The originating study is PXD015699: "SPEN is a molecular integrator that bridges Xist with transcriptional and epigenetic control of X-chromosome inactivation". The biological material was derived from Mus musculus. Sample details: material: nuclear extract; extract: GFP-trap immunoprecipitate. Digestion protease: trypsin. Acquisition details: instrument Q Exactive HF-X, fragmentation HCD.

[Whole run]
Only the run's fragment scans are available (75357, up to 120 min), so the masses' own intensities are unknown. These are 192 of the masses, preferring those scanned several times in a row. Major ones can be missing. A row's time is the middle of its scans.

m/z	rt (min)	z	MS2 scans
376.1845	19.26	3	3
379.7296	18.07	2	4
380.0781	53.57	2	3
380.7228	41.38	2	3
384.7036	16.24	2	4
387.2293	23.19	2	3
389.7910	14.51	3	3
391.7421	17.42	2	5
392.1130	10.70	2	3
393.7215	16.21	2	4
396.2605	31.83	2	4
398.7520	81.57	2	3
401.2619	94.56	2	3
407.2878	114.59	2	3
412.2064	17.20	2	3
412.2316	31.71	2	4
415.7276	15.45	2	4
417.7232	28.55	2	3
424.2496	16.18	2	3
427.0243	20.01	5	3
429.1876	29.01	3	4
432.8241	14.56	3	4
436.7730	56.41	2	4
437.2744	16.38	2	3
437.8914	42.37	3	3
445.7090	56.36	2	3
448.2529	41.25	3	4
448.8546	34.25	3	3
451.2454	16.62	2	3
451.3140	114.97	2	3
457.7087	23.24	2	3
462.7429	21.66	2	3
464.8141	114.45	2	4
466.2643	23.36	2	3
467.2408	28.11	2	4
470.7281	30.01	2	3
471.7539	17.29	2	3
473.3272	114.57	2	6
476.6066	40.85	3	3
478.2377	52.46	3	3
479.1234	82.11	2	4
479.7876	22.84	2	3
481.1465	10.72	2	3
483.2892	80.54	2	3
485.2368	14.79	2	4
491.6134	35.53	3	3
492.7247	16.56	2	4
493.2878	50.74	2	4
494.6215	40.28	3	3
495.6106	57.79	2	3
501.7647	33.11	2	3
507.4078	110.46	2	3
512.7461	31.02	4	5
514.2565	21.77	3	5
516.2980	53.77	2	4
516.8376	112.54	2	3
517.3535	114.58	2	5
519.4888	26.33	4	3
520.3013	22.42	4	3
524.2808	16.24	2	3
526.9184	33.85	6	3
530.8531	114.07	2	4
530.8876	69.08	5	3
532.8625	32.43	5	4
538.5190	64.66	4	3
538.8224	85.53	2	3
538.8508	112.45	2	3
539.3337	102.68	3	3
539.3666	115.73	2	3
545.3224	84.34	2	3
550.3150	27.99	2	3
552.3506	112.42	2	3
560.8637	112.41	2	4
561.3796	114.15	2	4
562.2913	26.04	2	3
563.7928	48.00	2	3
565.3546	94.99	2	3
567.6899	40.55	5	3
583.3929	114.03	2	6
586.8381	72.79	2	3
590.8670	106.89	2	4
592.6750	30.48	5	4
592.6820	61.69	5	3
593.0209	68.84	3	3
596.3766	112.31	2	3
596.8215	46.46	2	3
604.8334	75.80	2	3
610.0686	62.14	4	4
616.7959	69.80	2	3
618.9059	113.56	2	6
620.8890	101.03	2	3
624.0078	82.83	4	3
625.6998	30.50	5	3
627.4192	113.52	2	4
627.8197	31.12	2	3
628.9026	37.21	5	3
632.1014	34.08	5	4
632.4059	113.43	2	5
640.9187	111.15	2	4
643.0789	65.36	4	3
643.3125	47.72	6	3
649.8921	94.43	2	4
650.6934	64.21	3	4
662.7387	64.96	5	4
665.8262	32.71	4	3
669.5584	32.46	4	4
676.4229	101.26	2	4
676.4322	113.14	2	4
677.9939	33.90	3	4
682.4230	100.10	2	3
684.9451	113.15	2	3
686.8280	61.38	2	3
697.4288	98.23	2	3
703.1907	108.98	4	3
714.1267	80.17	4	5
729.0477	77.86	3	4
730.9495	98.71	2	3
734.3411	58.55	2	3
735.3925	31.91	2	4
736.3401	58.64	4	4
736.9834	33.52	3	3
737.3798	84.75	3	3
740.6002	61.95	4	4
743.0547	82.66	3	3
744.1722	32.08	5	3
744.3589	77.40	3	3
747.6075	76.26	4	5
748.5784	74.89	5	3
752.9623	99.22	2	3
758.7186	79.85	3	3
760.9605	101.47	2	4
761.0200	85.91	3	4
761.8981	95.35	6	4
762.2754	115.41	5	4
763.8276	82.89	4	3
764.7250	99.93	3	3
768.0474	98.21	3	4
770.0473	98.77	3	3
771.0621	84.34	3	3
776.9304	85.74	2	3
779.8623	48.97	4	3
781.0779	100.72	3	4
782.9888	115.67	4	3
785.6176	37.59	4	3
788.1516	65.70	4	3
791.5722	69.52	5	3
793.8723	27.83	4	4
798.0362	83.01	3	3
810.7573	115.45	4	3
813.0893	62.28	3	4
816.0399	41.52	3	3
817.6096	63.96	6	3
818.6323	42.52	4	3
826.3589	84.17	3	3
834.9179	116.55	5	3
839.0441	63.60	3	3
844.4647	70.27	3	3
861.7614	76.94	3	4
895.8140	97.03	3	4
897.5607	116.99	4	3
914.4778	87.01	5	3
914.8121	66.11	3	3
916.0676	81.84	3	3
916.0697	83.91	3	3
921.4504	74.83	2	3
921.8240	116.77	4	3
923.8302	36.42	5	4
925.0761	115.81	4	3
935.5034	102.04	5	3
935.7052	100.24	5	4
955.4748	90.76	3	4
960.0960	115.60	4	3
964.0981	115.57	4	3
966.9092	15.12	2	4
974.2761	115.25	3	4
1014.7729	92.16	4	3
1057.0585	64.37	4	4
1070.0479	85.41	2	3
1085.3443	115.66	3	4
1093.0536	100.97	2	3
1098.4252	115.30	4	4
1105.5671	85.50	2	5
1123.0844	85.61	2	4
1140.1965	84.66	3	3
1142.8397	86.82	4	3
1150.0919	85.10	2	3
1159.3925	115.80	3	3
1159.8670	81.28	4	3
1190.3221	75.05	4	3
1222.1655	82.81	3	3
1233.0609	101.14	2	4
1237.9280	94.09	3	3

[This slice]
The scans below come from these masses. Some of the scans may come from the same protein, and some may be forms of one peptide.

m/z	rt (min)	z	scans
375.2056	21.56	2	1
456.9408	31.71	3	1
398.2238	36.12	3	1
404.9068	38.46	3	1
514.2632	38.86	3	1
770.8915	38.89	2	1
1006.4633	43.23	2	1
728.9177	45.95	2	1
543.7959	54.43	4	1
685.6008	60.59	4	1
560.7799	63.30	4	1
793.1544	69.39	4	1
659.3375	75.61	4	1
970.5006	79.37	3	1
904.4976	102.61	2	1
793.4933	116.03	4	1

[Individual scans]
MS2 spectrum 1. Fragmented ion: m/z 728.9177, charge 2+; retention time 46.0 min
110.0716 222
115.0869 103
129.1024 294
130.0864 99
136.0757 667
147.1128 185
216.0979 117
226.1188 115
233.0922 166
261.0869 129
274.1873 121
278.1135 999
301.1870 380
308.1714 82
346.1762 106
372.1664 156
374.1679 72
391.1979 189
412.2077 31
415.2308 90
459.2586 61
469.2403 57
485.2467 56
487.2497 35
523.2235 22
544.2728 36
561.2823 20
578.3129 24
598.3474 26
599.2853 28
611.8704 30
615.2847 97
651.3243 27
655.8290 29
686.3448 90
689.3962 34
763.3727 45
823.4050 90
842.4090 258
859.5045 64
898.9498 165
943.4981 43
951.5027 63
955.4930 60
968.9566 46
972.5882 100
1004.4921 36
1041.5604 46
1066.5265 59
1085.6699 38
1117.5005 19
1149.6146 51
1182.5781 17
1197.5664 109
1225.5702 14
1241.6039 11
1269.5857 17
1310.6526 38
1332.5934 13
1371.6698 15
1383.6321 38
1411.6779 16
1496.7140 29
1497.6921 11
Best candidate: SFHILAVATKDVR - 0.90
Fragment matches: {"274.1873": "y2", "689.3962": "y6", "859.5045": "y8", "972.5882": "y9", "1085.6699": "y10", "611.8704": "y11^2+", "372.1664": "b3", "485.2467": "b4", "110.0716": "imm(H)"}

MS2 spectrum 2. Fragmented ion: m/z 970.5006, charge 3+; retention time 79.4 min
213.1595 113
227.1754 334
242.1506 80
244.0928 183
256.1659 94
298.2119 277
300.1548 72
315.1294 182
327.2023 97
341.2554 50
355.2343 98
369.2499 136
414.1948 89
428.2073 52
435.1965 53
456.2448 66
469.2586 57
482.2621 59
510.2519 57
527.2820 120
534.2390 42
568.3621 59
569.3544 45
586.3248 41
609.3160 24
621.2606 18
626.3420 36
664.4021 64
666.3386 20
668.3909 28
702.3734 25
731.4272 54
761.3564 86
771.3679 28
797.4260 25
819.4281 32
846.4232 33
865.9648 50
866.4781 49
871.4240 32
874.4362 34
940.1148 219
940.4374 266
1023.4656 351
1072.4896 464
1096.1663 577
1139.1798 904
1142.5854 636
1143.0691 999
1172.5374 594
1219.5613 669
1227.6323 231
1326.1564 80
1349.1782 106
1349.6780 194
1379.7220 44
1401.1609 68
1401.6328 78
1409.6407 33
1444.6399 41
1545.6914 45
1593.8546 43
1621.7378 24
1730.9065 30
Best candidate: VLNEAVGAMMYHTITLTREDLEKFK - 0.90
Fragment matches: {"664.4021": "y5", "1593.8546": "y13", "865.9648": "y14^2+", "1142.5854": "y19^2+", "1227.6323": "y21^2+", "1349.1782": "y23^2+", "213.1595": "b2", "327.2023": "b3", "456.2448": "b4", "527.2820": "b5", "626.3420": "b6", "510.2519": "b5-NH3", "609.3160": "b6-NH3", "666.3386": "b7-NH3", "1349.6780": "y23^2+ isotope"}
Further peaks fit a co-eluting peptide: LLAAVEAFYSPPSHDRPRNSEGWEQNGLYEFFR/4 at m/z 971.47, with b2 227.1754, b3 298.2119, b4 369.2499, y3 469.2586, y5 761.3564

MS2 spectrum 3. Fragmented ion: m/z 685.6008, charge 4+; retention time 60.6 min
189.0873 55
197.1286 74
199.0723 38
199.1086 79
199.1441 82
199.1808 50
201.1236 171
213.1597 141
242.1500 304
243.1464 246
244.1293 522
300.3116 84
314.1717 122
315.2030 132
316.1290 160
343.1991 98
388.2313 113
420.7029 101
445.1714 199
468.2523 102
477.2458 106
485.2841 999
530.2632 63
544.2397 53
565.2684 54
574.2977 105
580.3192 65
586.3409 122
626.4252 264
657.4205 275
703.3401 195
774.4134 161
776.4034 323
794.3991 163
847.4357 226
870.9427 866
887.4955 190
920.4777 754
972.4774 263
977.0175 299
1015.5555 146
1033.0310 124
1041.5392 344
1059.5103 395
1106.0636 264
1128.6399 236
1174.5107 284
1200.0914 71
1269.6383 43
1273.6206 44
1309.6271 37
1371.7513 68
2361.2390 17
Best candidate: TAAVWEEIVGESNDKLRGQSHWVK - 0.90
Fragment matches: {"870.9427": "y15^2+", "920.4777": "y16^2+", "977.0175": "y17^2+", "1041.5392": "y18^2+", "1106.0636": "y19^2+", "244.1293": "b3", "343.1991": "b4", "1033.0310": "y18-NH3^2+", "315.2030": "a4", "242.1500": "int. AAV", "445.1714": "int. WEE", "544.2397": "int. VWEE"}

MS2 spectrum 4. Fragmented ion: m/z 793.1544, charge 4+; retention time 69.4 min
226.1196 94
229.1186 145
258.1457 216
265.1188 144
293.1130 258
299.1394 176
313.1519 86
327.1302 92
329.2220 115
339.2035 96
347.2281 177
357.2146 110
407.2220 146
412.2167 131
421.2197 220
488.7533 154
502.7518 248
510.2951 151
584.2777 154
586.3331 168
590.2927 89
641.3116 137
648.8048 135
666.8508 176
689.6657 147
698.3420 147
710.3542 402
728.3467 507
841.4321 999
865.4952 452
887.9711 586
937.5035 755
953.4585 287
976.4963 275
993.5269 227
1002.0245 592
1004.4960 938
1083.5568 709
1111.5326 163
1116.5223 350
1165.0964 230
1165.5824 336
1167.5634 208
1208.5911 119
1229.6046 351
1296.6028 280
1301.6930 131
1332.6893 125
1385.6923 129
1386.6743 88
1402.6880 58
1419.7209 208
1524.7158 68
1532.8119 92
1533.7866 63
Best candidate: GRWPGSSLYYEVEILSHDNKSQLYTVK - 0.99
Fragment matches: {"347.2281": "y3", "510.2951": "y4", "1332.6893": "y11", "666.8508": "y11^2+", "1419.7209": "y12", "1532.8119": "y13", "887.9711": "y15^2+", "937.5035": "y16^2+", "1002.0245": "y17^2+", "1083.5568": "y18^2+", "1165.0964": "y19^2+", "1385.6923": "y24^2+", "641.3116": "b6", "728.3467": "b7", "841.4321": "b8", "421.2197": "b8^2+", "1004.4960": "b9", "502.7518": "b9^2+", "1167.5634": "b10", "584.2777": "b10^2+", "1296.6028": "b11", "648.8048": "b11^2+", "698.3420": "b12^2+", "1524.7158": "b13", "329.2220": "y3-H2O", "1402.6880": "y12-NH3", "412.2167": "b8-H2O^2+", "976.4963": "a9", "229.1186": "int. EV", "265.1188": "int. YT", "293.1130": "int. YE"}

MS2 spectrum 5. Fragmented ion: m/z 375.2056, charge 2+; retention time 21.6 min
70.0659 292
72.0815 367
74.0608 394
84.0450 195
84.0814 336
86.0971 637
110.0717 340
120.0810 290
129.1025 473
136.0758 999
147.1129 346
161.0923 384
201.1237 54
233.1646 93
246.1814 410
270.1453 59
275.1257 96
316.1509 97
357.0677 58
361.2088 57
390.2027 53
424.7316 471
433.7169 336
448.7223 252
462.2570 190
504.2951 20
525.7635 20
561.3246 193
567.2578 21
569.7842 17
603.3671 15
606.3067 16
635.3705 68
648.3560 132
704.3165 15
Best candidate: TSVTDVK - 0.99
Fragment matches: {"147.1129": "y1", "246.1814": "y2", "361.2088": "y3", "462.2570": "y4", "561.3246": "y5", "648.3560": "y6", "129.1025": "y1-H2O", "270.1453": "b3-H2O", "74.0608": "a1", "161.0923": "a2", "316.1509": "int. VTD", "72.0815": "imm(V)", "84.0814": "imm(K-NH3)"}

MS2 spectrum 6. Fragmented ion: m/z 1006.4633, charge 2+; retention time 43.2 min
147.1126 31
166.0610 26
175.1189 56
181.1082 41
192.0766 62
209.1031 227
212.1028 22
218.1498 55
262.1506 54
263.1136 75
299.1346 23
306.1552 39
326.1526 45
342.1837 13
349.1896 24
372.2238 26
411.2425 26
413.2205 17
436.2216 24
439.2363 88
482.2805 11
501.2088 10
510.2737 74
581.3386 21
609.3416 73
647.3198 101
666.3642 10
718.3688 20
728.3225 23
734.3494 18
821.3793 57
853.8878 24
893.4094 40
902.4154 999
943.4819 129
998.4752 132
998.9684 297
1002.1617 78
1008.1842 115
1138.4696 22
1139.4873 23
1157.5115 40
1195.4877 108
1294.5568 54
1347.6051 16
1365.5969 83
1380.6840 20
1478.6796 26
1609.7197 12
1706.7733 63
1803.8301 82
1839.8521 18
Best candidate: AHPPMIAVGSDDSSPNSMAK - 0.99
Fragment matches: {"147.1126": "y1", "218.1498": "y2", "349.1896": "y3", "436.2216": "y4", "647.3198": "y6", "734.3494": "y7", "821.3793": "y8", "1138.4696": "y11", "1195.4877": "y12", "1294.5568": "y13", "1478.6796": "y15", "1609.7197": "y16", "1706.7733": "y17", "853.8878": "y17^2+", "1803.8301": "y18", "902.4154": "y18^2+", "209.1031": "b2", "306.1552": "b3", "718.3688": "b7", "1365.5969": "b14", "893.4094": "y18-H2O^2+", "943.4819": "b10-H2O", "1347.6051": "b14-H2O", "181.1082": "a2", "212.1028": "int. PN", "299.1346": "int. SPN", "326.1526": "int. PPM", "342.1837": "int. PMI", "413.2205": "int. PMIA", "439.2363": "int. PPMI", "501.2088": "int. PNSMA", "510.2737": "int. PPMIA", "609.3416": "int. PPMIAV"}

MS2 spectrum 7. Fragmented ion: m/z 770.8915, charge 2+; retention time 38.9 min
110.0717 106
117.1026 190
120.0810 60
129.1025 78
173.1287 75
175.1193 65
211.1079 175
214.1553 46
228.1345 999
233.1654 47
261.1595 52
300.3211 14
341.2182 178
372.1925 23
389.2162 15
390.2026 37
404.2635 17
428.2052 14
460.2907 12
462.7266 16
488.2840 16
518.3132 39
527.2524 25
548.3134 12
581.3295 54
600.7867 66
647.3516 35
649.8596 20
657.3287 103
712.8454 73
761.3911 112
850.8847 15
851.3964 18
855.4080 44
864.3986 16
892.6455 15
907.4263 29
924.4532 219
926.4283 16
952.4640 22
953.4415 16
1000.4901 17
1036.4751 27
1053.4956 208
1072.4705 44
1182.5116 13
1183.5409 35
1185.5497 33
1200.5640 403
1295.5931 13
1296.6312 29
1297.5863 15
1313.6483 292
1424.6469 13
Best candidate: VQIFEYNENTRK - 0.99
Fragment matches: {"404.2635": "y3", "647.3516": "y5", "761.3911": "y6", "924.4532": "y7", "462.7266": "y7^2+", "1053.4956": "y8", "527.2524": "y8^2+", "1200.5640": "y9", "600.7867": "y9^2+", "1313.6483": "y10", "657.3287": "y10^2+", "228.1345": "b2", "341.2182": "b3", "488.2840": "b4", "129.1025": "y1-H2O", "372.1925": "y6-H2O^2+", "907.4263": "y7-NH3", "1036.4751": "y8-NH3", "1183.5409": "y9-NH3", "1296.6312": "y10-NH3", "712.8454": "y11-NH3^2+", "211.1079": "b2-NH3", "460.2907": "a4", "233.1654": "int. IF-CO", "261.1595": "int. IF", "389.2162": "int. QIF", "390.2026": "int. IFE", "120.0810": "imm(F)"}

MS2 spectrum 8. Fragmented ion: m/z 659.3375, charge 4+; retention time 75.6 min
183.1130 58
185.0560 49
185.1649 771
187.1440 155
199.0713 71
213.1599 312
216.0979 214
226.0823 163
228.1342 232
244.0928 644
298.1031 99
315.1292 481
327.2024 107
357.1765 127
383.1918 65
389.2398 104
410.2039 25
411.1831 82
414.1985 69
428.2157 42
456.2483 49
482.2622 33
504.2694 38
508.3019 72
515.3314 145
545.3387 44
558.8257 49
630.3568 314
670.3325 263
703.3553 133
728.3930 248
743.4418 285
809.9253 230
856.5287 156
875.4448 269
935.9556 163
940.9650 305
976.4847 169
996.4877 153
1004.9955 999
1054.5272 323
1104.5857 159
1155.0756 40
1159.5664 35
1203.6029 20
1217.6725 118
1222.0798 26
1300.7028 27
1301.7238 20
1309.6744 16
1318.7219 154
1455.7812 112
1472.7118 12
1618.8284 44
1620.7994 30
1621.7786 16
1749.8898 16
Relative to scan 2, this peptide measures about 275.16 Da lighter. Shared peaks include that scan's b2, b3 and b4. Shifted by that mass, divided by the ion's charge: that scan's y5 to 389.2398 (y3 here), y13 to 1318.7219 (y11 here), y14^2+ to 728.3930 (y12^2+ here), y19^2+ to 1004.9955 (y17^2+ here).
Best candidate: VLNEAVGAMMYHTITLTREDLEK - 0.99
Fragment matches: {"389.2398": "y3", "504.2694": "y4", "1104.5857": "y9", "1217.6725": "y10", "1318.7219": "y11", "1455.7812": "y12", "728.3930": "y12^2+", "809.9253": "y13^2+", "1749.8898": "y14", "875.4448": "y14^2+", "940.9650": "y15^2+", "976.4847": "y16^2+", "1004.9955": "y17^2+", "670.3325": "y17^3+", "1054.5272": "y18^2+", "703.3553": "y18^3+", "213.1599": "b2", "327.2024": "b3", "456.2483": "b4", "1300.7028": "y11-H2O", "996.4877": "y17-NH3^2+", "185.1649": "a2", "216.0979": "int. NE-CO", "226.0823": "int. NE-H2O", "228.1342": "int. LN", "244.0928": "int. NE", "315.1292": "int. NEA", "357.1765": "int. LNE", "414.1985": "int. NEAV", "428.2157": "int. LNEA"}

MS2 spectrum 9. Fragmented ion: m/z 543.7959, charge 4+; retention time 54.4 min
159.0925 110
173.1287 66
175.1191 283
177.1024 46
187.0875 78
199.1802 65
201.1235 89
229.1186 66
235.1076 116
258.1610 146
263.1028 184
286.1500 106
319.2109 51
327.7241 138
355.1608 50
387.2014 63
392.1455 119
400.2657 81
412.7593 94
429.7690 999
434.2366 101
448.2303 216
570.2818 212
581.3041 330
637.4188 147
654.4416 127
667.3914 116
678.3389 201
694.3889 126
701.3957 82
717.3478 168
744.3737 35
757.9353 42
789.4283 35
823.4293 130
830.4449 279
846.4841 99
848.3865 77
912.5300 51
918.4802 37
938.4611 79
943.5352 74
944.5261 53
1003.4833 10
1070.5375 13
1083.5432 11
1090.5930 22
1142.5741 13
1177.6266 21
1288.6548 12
Best candidate: VWVKPGAEQSFLYGNHVLK - 0.90
Fragment matches: {"830.4449": "y7", "943.5352": "y8", "1090.5930": "y9", "1177.6266": "y10", "286.1500": "b2", "667.3914": "b6", "434.2366": "b8^2+", "1288.6548": "y11-NH3", "744.3737": "b13-H2O^2+", "258.1610": "a2", "159.0925": "imm(W)"}

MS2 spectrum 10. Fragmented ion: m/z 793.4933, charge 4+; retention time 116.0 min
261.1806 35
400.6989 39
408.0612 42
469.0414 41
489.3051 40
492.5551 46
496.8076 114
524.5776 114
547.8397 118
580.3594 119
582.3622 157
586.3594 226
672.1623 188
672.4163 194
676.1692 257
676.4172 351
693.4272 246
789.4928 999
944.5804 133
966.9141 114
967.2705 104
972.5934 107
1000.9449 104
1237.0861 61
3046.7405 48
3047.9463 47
Best candidate: no confident match

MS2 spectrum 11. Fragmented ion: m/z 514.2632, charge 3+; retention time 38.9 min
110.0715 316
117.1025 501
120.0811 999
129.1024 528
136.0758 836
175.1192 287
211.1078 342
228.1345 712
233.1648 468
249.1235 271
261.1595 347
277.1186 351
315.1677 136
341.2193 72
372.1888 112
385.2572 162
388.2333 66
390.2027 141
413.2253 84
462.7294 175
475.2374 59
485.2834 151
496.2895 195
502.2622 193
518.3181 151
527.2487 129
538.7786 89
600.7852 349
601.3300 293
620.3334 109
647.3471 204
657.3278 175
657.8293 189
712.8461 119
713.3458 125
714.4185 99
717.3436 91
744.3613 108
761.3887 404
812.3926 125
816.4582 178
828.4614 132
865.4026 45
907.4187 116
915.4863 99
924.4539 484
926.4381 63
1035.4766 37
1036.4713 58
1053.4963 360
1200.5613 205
The same neutral mass as scan 7, in a different charge state and at about the same time. Recurring here: scan 7's y6, y7, y7^2+, y8, y8^2+, y9, y9^2+ and y10^2+.
Best candidate: VQIFEYNENTRK - 0.99
Fragment matches: {"647.3471": "y5", "761.3887": "y6", "924.4539": "y7", "462.7294": "y7^2+", "1053.4963": "y8", "527.2487": "y8^2+", "1200.5613": "y9", "600.7852": "y9^2+", "657.3278": "y10^2+", "228.1345": "b2", "341.2193": "b3", "129.1024": "y1-H2O", "744.3613": "y6-NH3", "907.4187": "y7-NH3", "1035.4766": "y8-H2O", "1036.4713": "y8-NH3", "712.8461": "y11-NH3^2+", "211.1078": "b2-NH3", "233.1648": "int. IF-CO", "249.1235": "int. FE-CO", "261.1595": "int. IF", "277.1186": "int. FE", "372.1888": "int. IFE-H2O", "390.2027": "int. IFE", "120.0811": "imm(F)", "136.0758": "imm(Y)", "657.8293": "y10^2+ isotope", "713.3458": "y11-NH3^2+ isotope"}

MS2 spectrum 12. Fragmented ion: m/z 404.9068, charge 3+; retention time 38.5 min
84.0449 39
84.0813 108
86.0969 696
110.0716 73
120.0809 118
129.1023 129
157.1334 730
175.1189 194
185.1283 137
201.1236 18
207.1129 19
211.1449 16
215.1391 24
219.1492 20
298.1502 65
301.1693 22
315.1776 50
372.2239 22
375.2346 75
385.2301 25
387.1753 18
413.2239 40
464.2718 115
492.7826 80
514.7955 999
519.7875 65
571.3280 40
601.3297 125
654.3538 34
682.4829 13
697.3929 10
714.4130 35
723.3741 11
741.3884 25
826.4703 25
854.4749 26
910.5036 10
Best candidate: AITGRIPESLR - 0.99
Fragment matches: {"175.1189": "y1", "375.2346": "y3", "601.3297": "y5", "301.1693": "y5^2+", "714.4130": "y6", "464.2718": "y8^2+", "514.7955": "y9^2+", "185.1283": "b2", "697.3929": "y6-NH3", "910.5036": "y8-NH3", "157.1334": "a2", "201.1236": "int. SL", "211.1449": "int. IP", "215.1391": "int. IT", "315.1776": "int. TGR", "84.0449": "imm(E-H2O)", "86.0969": "imm(L/I)"}

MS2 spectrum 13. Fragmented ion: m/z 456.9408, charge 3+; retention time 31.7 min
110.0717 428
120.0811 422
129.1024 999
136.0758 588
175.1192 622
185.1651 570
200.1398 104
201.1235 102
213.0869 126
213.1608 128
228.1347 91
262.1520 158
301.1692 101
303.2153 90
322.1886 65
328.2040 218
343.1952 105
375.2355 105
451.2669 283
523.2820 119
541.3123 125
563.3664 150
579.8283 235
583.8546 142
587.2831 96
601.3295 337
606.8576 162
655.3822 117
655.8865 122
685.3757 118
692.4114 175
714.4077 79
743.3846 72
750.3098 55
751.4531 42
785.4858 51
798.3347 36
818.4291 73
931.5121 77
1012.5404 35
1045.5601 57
Relative to scan 12, this peptide measures about 156.10 Da heavier. The peaks in common include that scan's y1, y3, y5 and y5^2+.
Best candidate: RAITGRIPESLR - 0.99
Fragment matches: {"175.1192": "y1", "375.2355": "y3", "601.3295": "y5", "301.1692": "y5^2+", "606.8576": "y11^2+", "328.2040": "b6^2+", "541.3123": "b10^2+", "751.4531": "b7-NH3", "451.2669": "precursor-NH3^3+", "343.1952": "int. AITG"}

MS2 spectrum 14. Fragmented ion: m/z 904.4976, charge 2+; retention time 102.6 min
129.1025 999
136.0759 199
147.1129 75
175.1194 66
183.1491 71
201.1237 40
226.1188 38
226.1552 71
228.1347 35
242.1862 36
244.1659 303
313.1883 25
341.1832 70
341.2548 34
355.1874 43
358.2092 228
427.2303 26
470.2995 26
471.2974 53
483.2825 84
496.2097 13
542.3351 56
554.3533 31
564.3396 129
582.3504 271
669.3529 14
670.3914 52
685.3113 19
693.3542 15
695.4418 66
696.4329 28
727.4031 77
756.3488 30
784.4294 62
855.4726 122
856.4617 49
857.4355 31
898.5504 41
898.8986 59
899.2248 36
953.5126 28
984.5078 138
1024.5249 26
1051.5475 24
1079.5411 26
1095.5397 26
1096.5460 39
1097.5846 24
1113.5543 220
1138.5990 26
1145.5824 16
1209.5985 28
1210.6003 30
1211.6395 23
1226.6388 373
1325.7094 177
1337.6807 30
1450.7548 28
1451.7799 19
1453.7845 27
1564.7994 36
Best candidate: MLLSMNFYILQPLPK - 0.90
Fragment matches: {"147.1129": "y1", "244.1659": "y2", "582.3504": "y5", "695.4418": "y6", "1450.7548": "y12", "358.2092": "b3", "1113.5543": "b9", "1226.6388": "b10", "1564.7994": "b13", "129.1025": "y1-H2O", "226.1552": "y2-H2O", "427.2303": "b4-H2O", "1095.5397": "b9-H2O", "1209.5985": "b10-NH3", "1337.6807": "b11-NH3", "136.0759": "imm(Y)", "1210.6003": "b10-NH3 isotope"}

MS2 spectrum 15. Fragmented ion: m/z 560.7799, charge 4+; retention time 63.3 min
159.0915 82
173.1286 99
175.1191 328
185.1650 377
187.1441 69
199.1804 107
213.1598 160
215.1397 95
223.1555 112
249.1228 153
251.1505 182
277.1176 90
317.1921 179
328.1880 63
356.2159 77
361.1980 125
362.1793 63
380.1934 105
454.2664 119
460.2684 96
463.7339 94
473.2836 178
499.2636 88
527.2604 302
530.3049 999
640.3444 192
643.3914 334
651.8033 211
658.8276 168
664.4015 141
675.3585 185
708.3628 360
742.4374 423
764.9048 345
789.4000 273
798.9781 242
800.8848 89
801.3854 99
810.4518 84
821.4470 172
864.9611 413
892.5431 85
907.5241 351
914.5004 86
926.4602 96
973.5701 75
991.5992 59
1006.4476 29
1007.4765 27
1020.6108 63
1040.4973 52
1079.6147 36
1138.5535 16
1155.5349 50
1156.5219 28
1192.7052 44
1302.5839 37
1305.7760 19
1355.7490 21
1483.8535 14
Best candidate: FEIHIVAQFDNHNSQVWR - 0.99
Fragment matches: {"175.1191": "y1", "361.1980": "y2", "460.2684": "y3", "675.3585": "y5", "789.4000": "y6", "926.4602": "y7", "463.7339": "y7^2+", "1040.4973": "y8", "1155.5349": "y9", "651.8033": "y10^2+", "800.8848": "y13^2+", "277.1176": "b2", "527.2604": "b4", "640.3444": "b5", "810.4518": "b7", "249.1228": "a2", "499.2636": "a4", "380.1934": "int. EIH", "159.0915": "imm(W)", "801.3854": "y13^2+ isotope"}

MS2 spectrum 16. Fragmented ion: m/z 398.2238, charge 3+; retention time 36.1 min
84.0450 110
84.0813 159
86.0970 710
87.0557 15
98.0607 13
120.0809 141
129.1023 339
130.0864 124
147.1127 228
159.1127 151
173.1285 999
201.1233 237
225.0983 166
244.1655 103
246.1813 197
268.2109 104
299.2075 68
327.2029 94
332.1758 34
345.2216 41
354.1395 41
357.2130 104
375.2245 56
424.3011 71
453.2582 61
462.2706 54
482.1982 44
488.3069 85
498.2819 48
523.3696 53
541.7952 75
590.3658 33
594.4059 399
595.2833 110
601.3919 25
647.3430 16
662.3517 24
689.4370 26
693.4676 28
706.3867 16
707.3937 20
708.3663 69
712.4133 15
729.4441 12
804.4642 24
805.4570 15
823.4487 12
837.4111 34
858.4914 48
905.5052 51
Compared with scan 5, this peptide measures about 443.25 Da heavier. The peaks in common include scan 5's y1. Moved by the same mass: scan 5's y2 to 689.4370 (y6 here), y3 to 804.4642 (y7 here), y4 to 905.5052 (y8 here).
Best candidate: TSVTDVKFAPK - 0.98
Fragment matches: {"147.1127": "y1", "244.1655": "y2", "462.2706": "y4", "590.3658": "y5", "689.4370": "y6", "345.2216": "y6^2+", "804.4642": "y7", "905.5052": "y8", "453.2582": "y8^2+", "129.1023": "y1-H2O", "130.0864": "y1-NH3", "84.0813": "imm(K-NH3)", "120.0809": "imm(F)"}

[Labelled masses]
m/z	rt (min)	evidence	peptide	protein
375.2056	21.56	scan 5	TSVTDVK	Seh1l
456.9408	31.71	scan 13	RAITGRIPESLR	Ctbp2
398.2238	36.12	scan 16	TSVTDVKFAPK	Seh1l
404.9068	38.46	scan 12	AITGRIPESLR	Ctbp2
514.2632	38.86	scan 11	VQIFEYNENTRK	Seh1l
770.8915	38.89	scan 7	VQIFEYNENTRK	Seh1l
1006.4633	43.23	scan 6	AHPPMIAVGSDDSSPNSMAK	Seh1l
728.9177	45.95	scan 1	SFHILAVATKDVR	Seh1l
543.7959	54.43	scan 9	VWVKPGAEQSFLYGNHVLK	Nip7
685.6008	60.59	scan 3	TAAVWEEIVGESNDKLRGQSHWVK	Seh1l
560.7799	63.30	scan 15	FEIHIVAQFDNHNSQVWR	Seh1l
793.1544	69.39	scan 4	GRWPGSSLYYEVEILSHDNKSQLYTVK	Lbr
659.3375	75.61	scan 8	VLNEAVGAMMYHTITLTREDLEK	Ctbp2
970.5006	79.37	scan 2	VLNEAVGAMMYHTITLTREDLEKFK	Ctbp2
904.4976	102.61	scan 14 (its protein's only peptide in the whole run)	MLLSMNFYILQPLPK	Dek (rests on one peptide)
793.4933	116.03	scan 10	unassigned	-

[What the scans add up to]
- Scans 1, 3, 5, 6, 7, 11, 15 and 16: 7 peptides of Nucleoporin SEH1 (Seh1l, Q8R2U0). These scans cover residues 82-105, 114-124, 177-208, 234-246 and 266-283 of its 360 residues.
- Scans 2, 8, 12 and 13: 4 peptides of C-terminal-binding protein 2 (Ctbp2, P56546). These scans cover residues 72-96 and 343-354 of its 445 residues.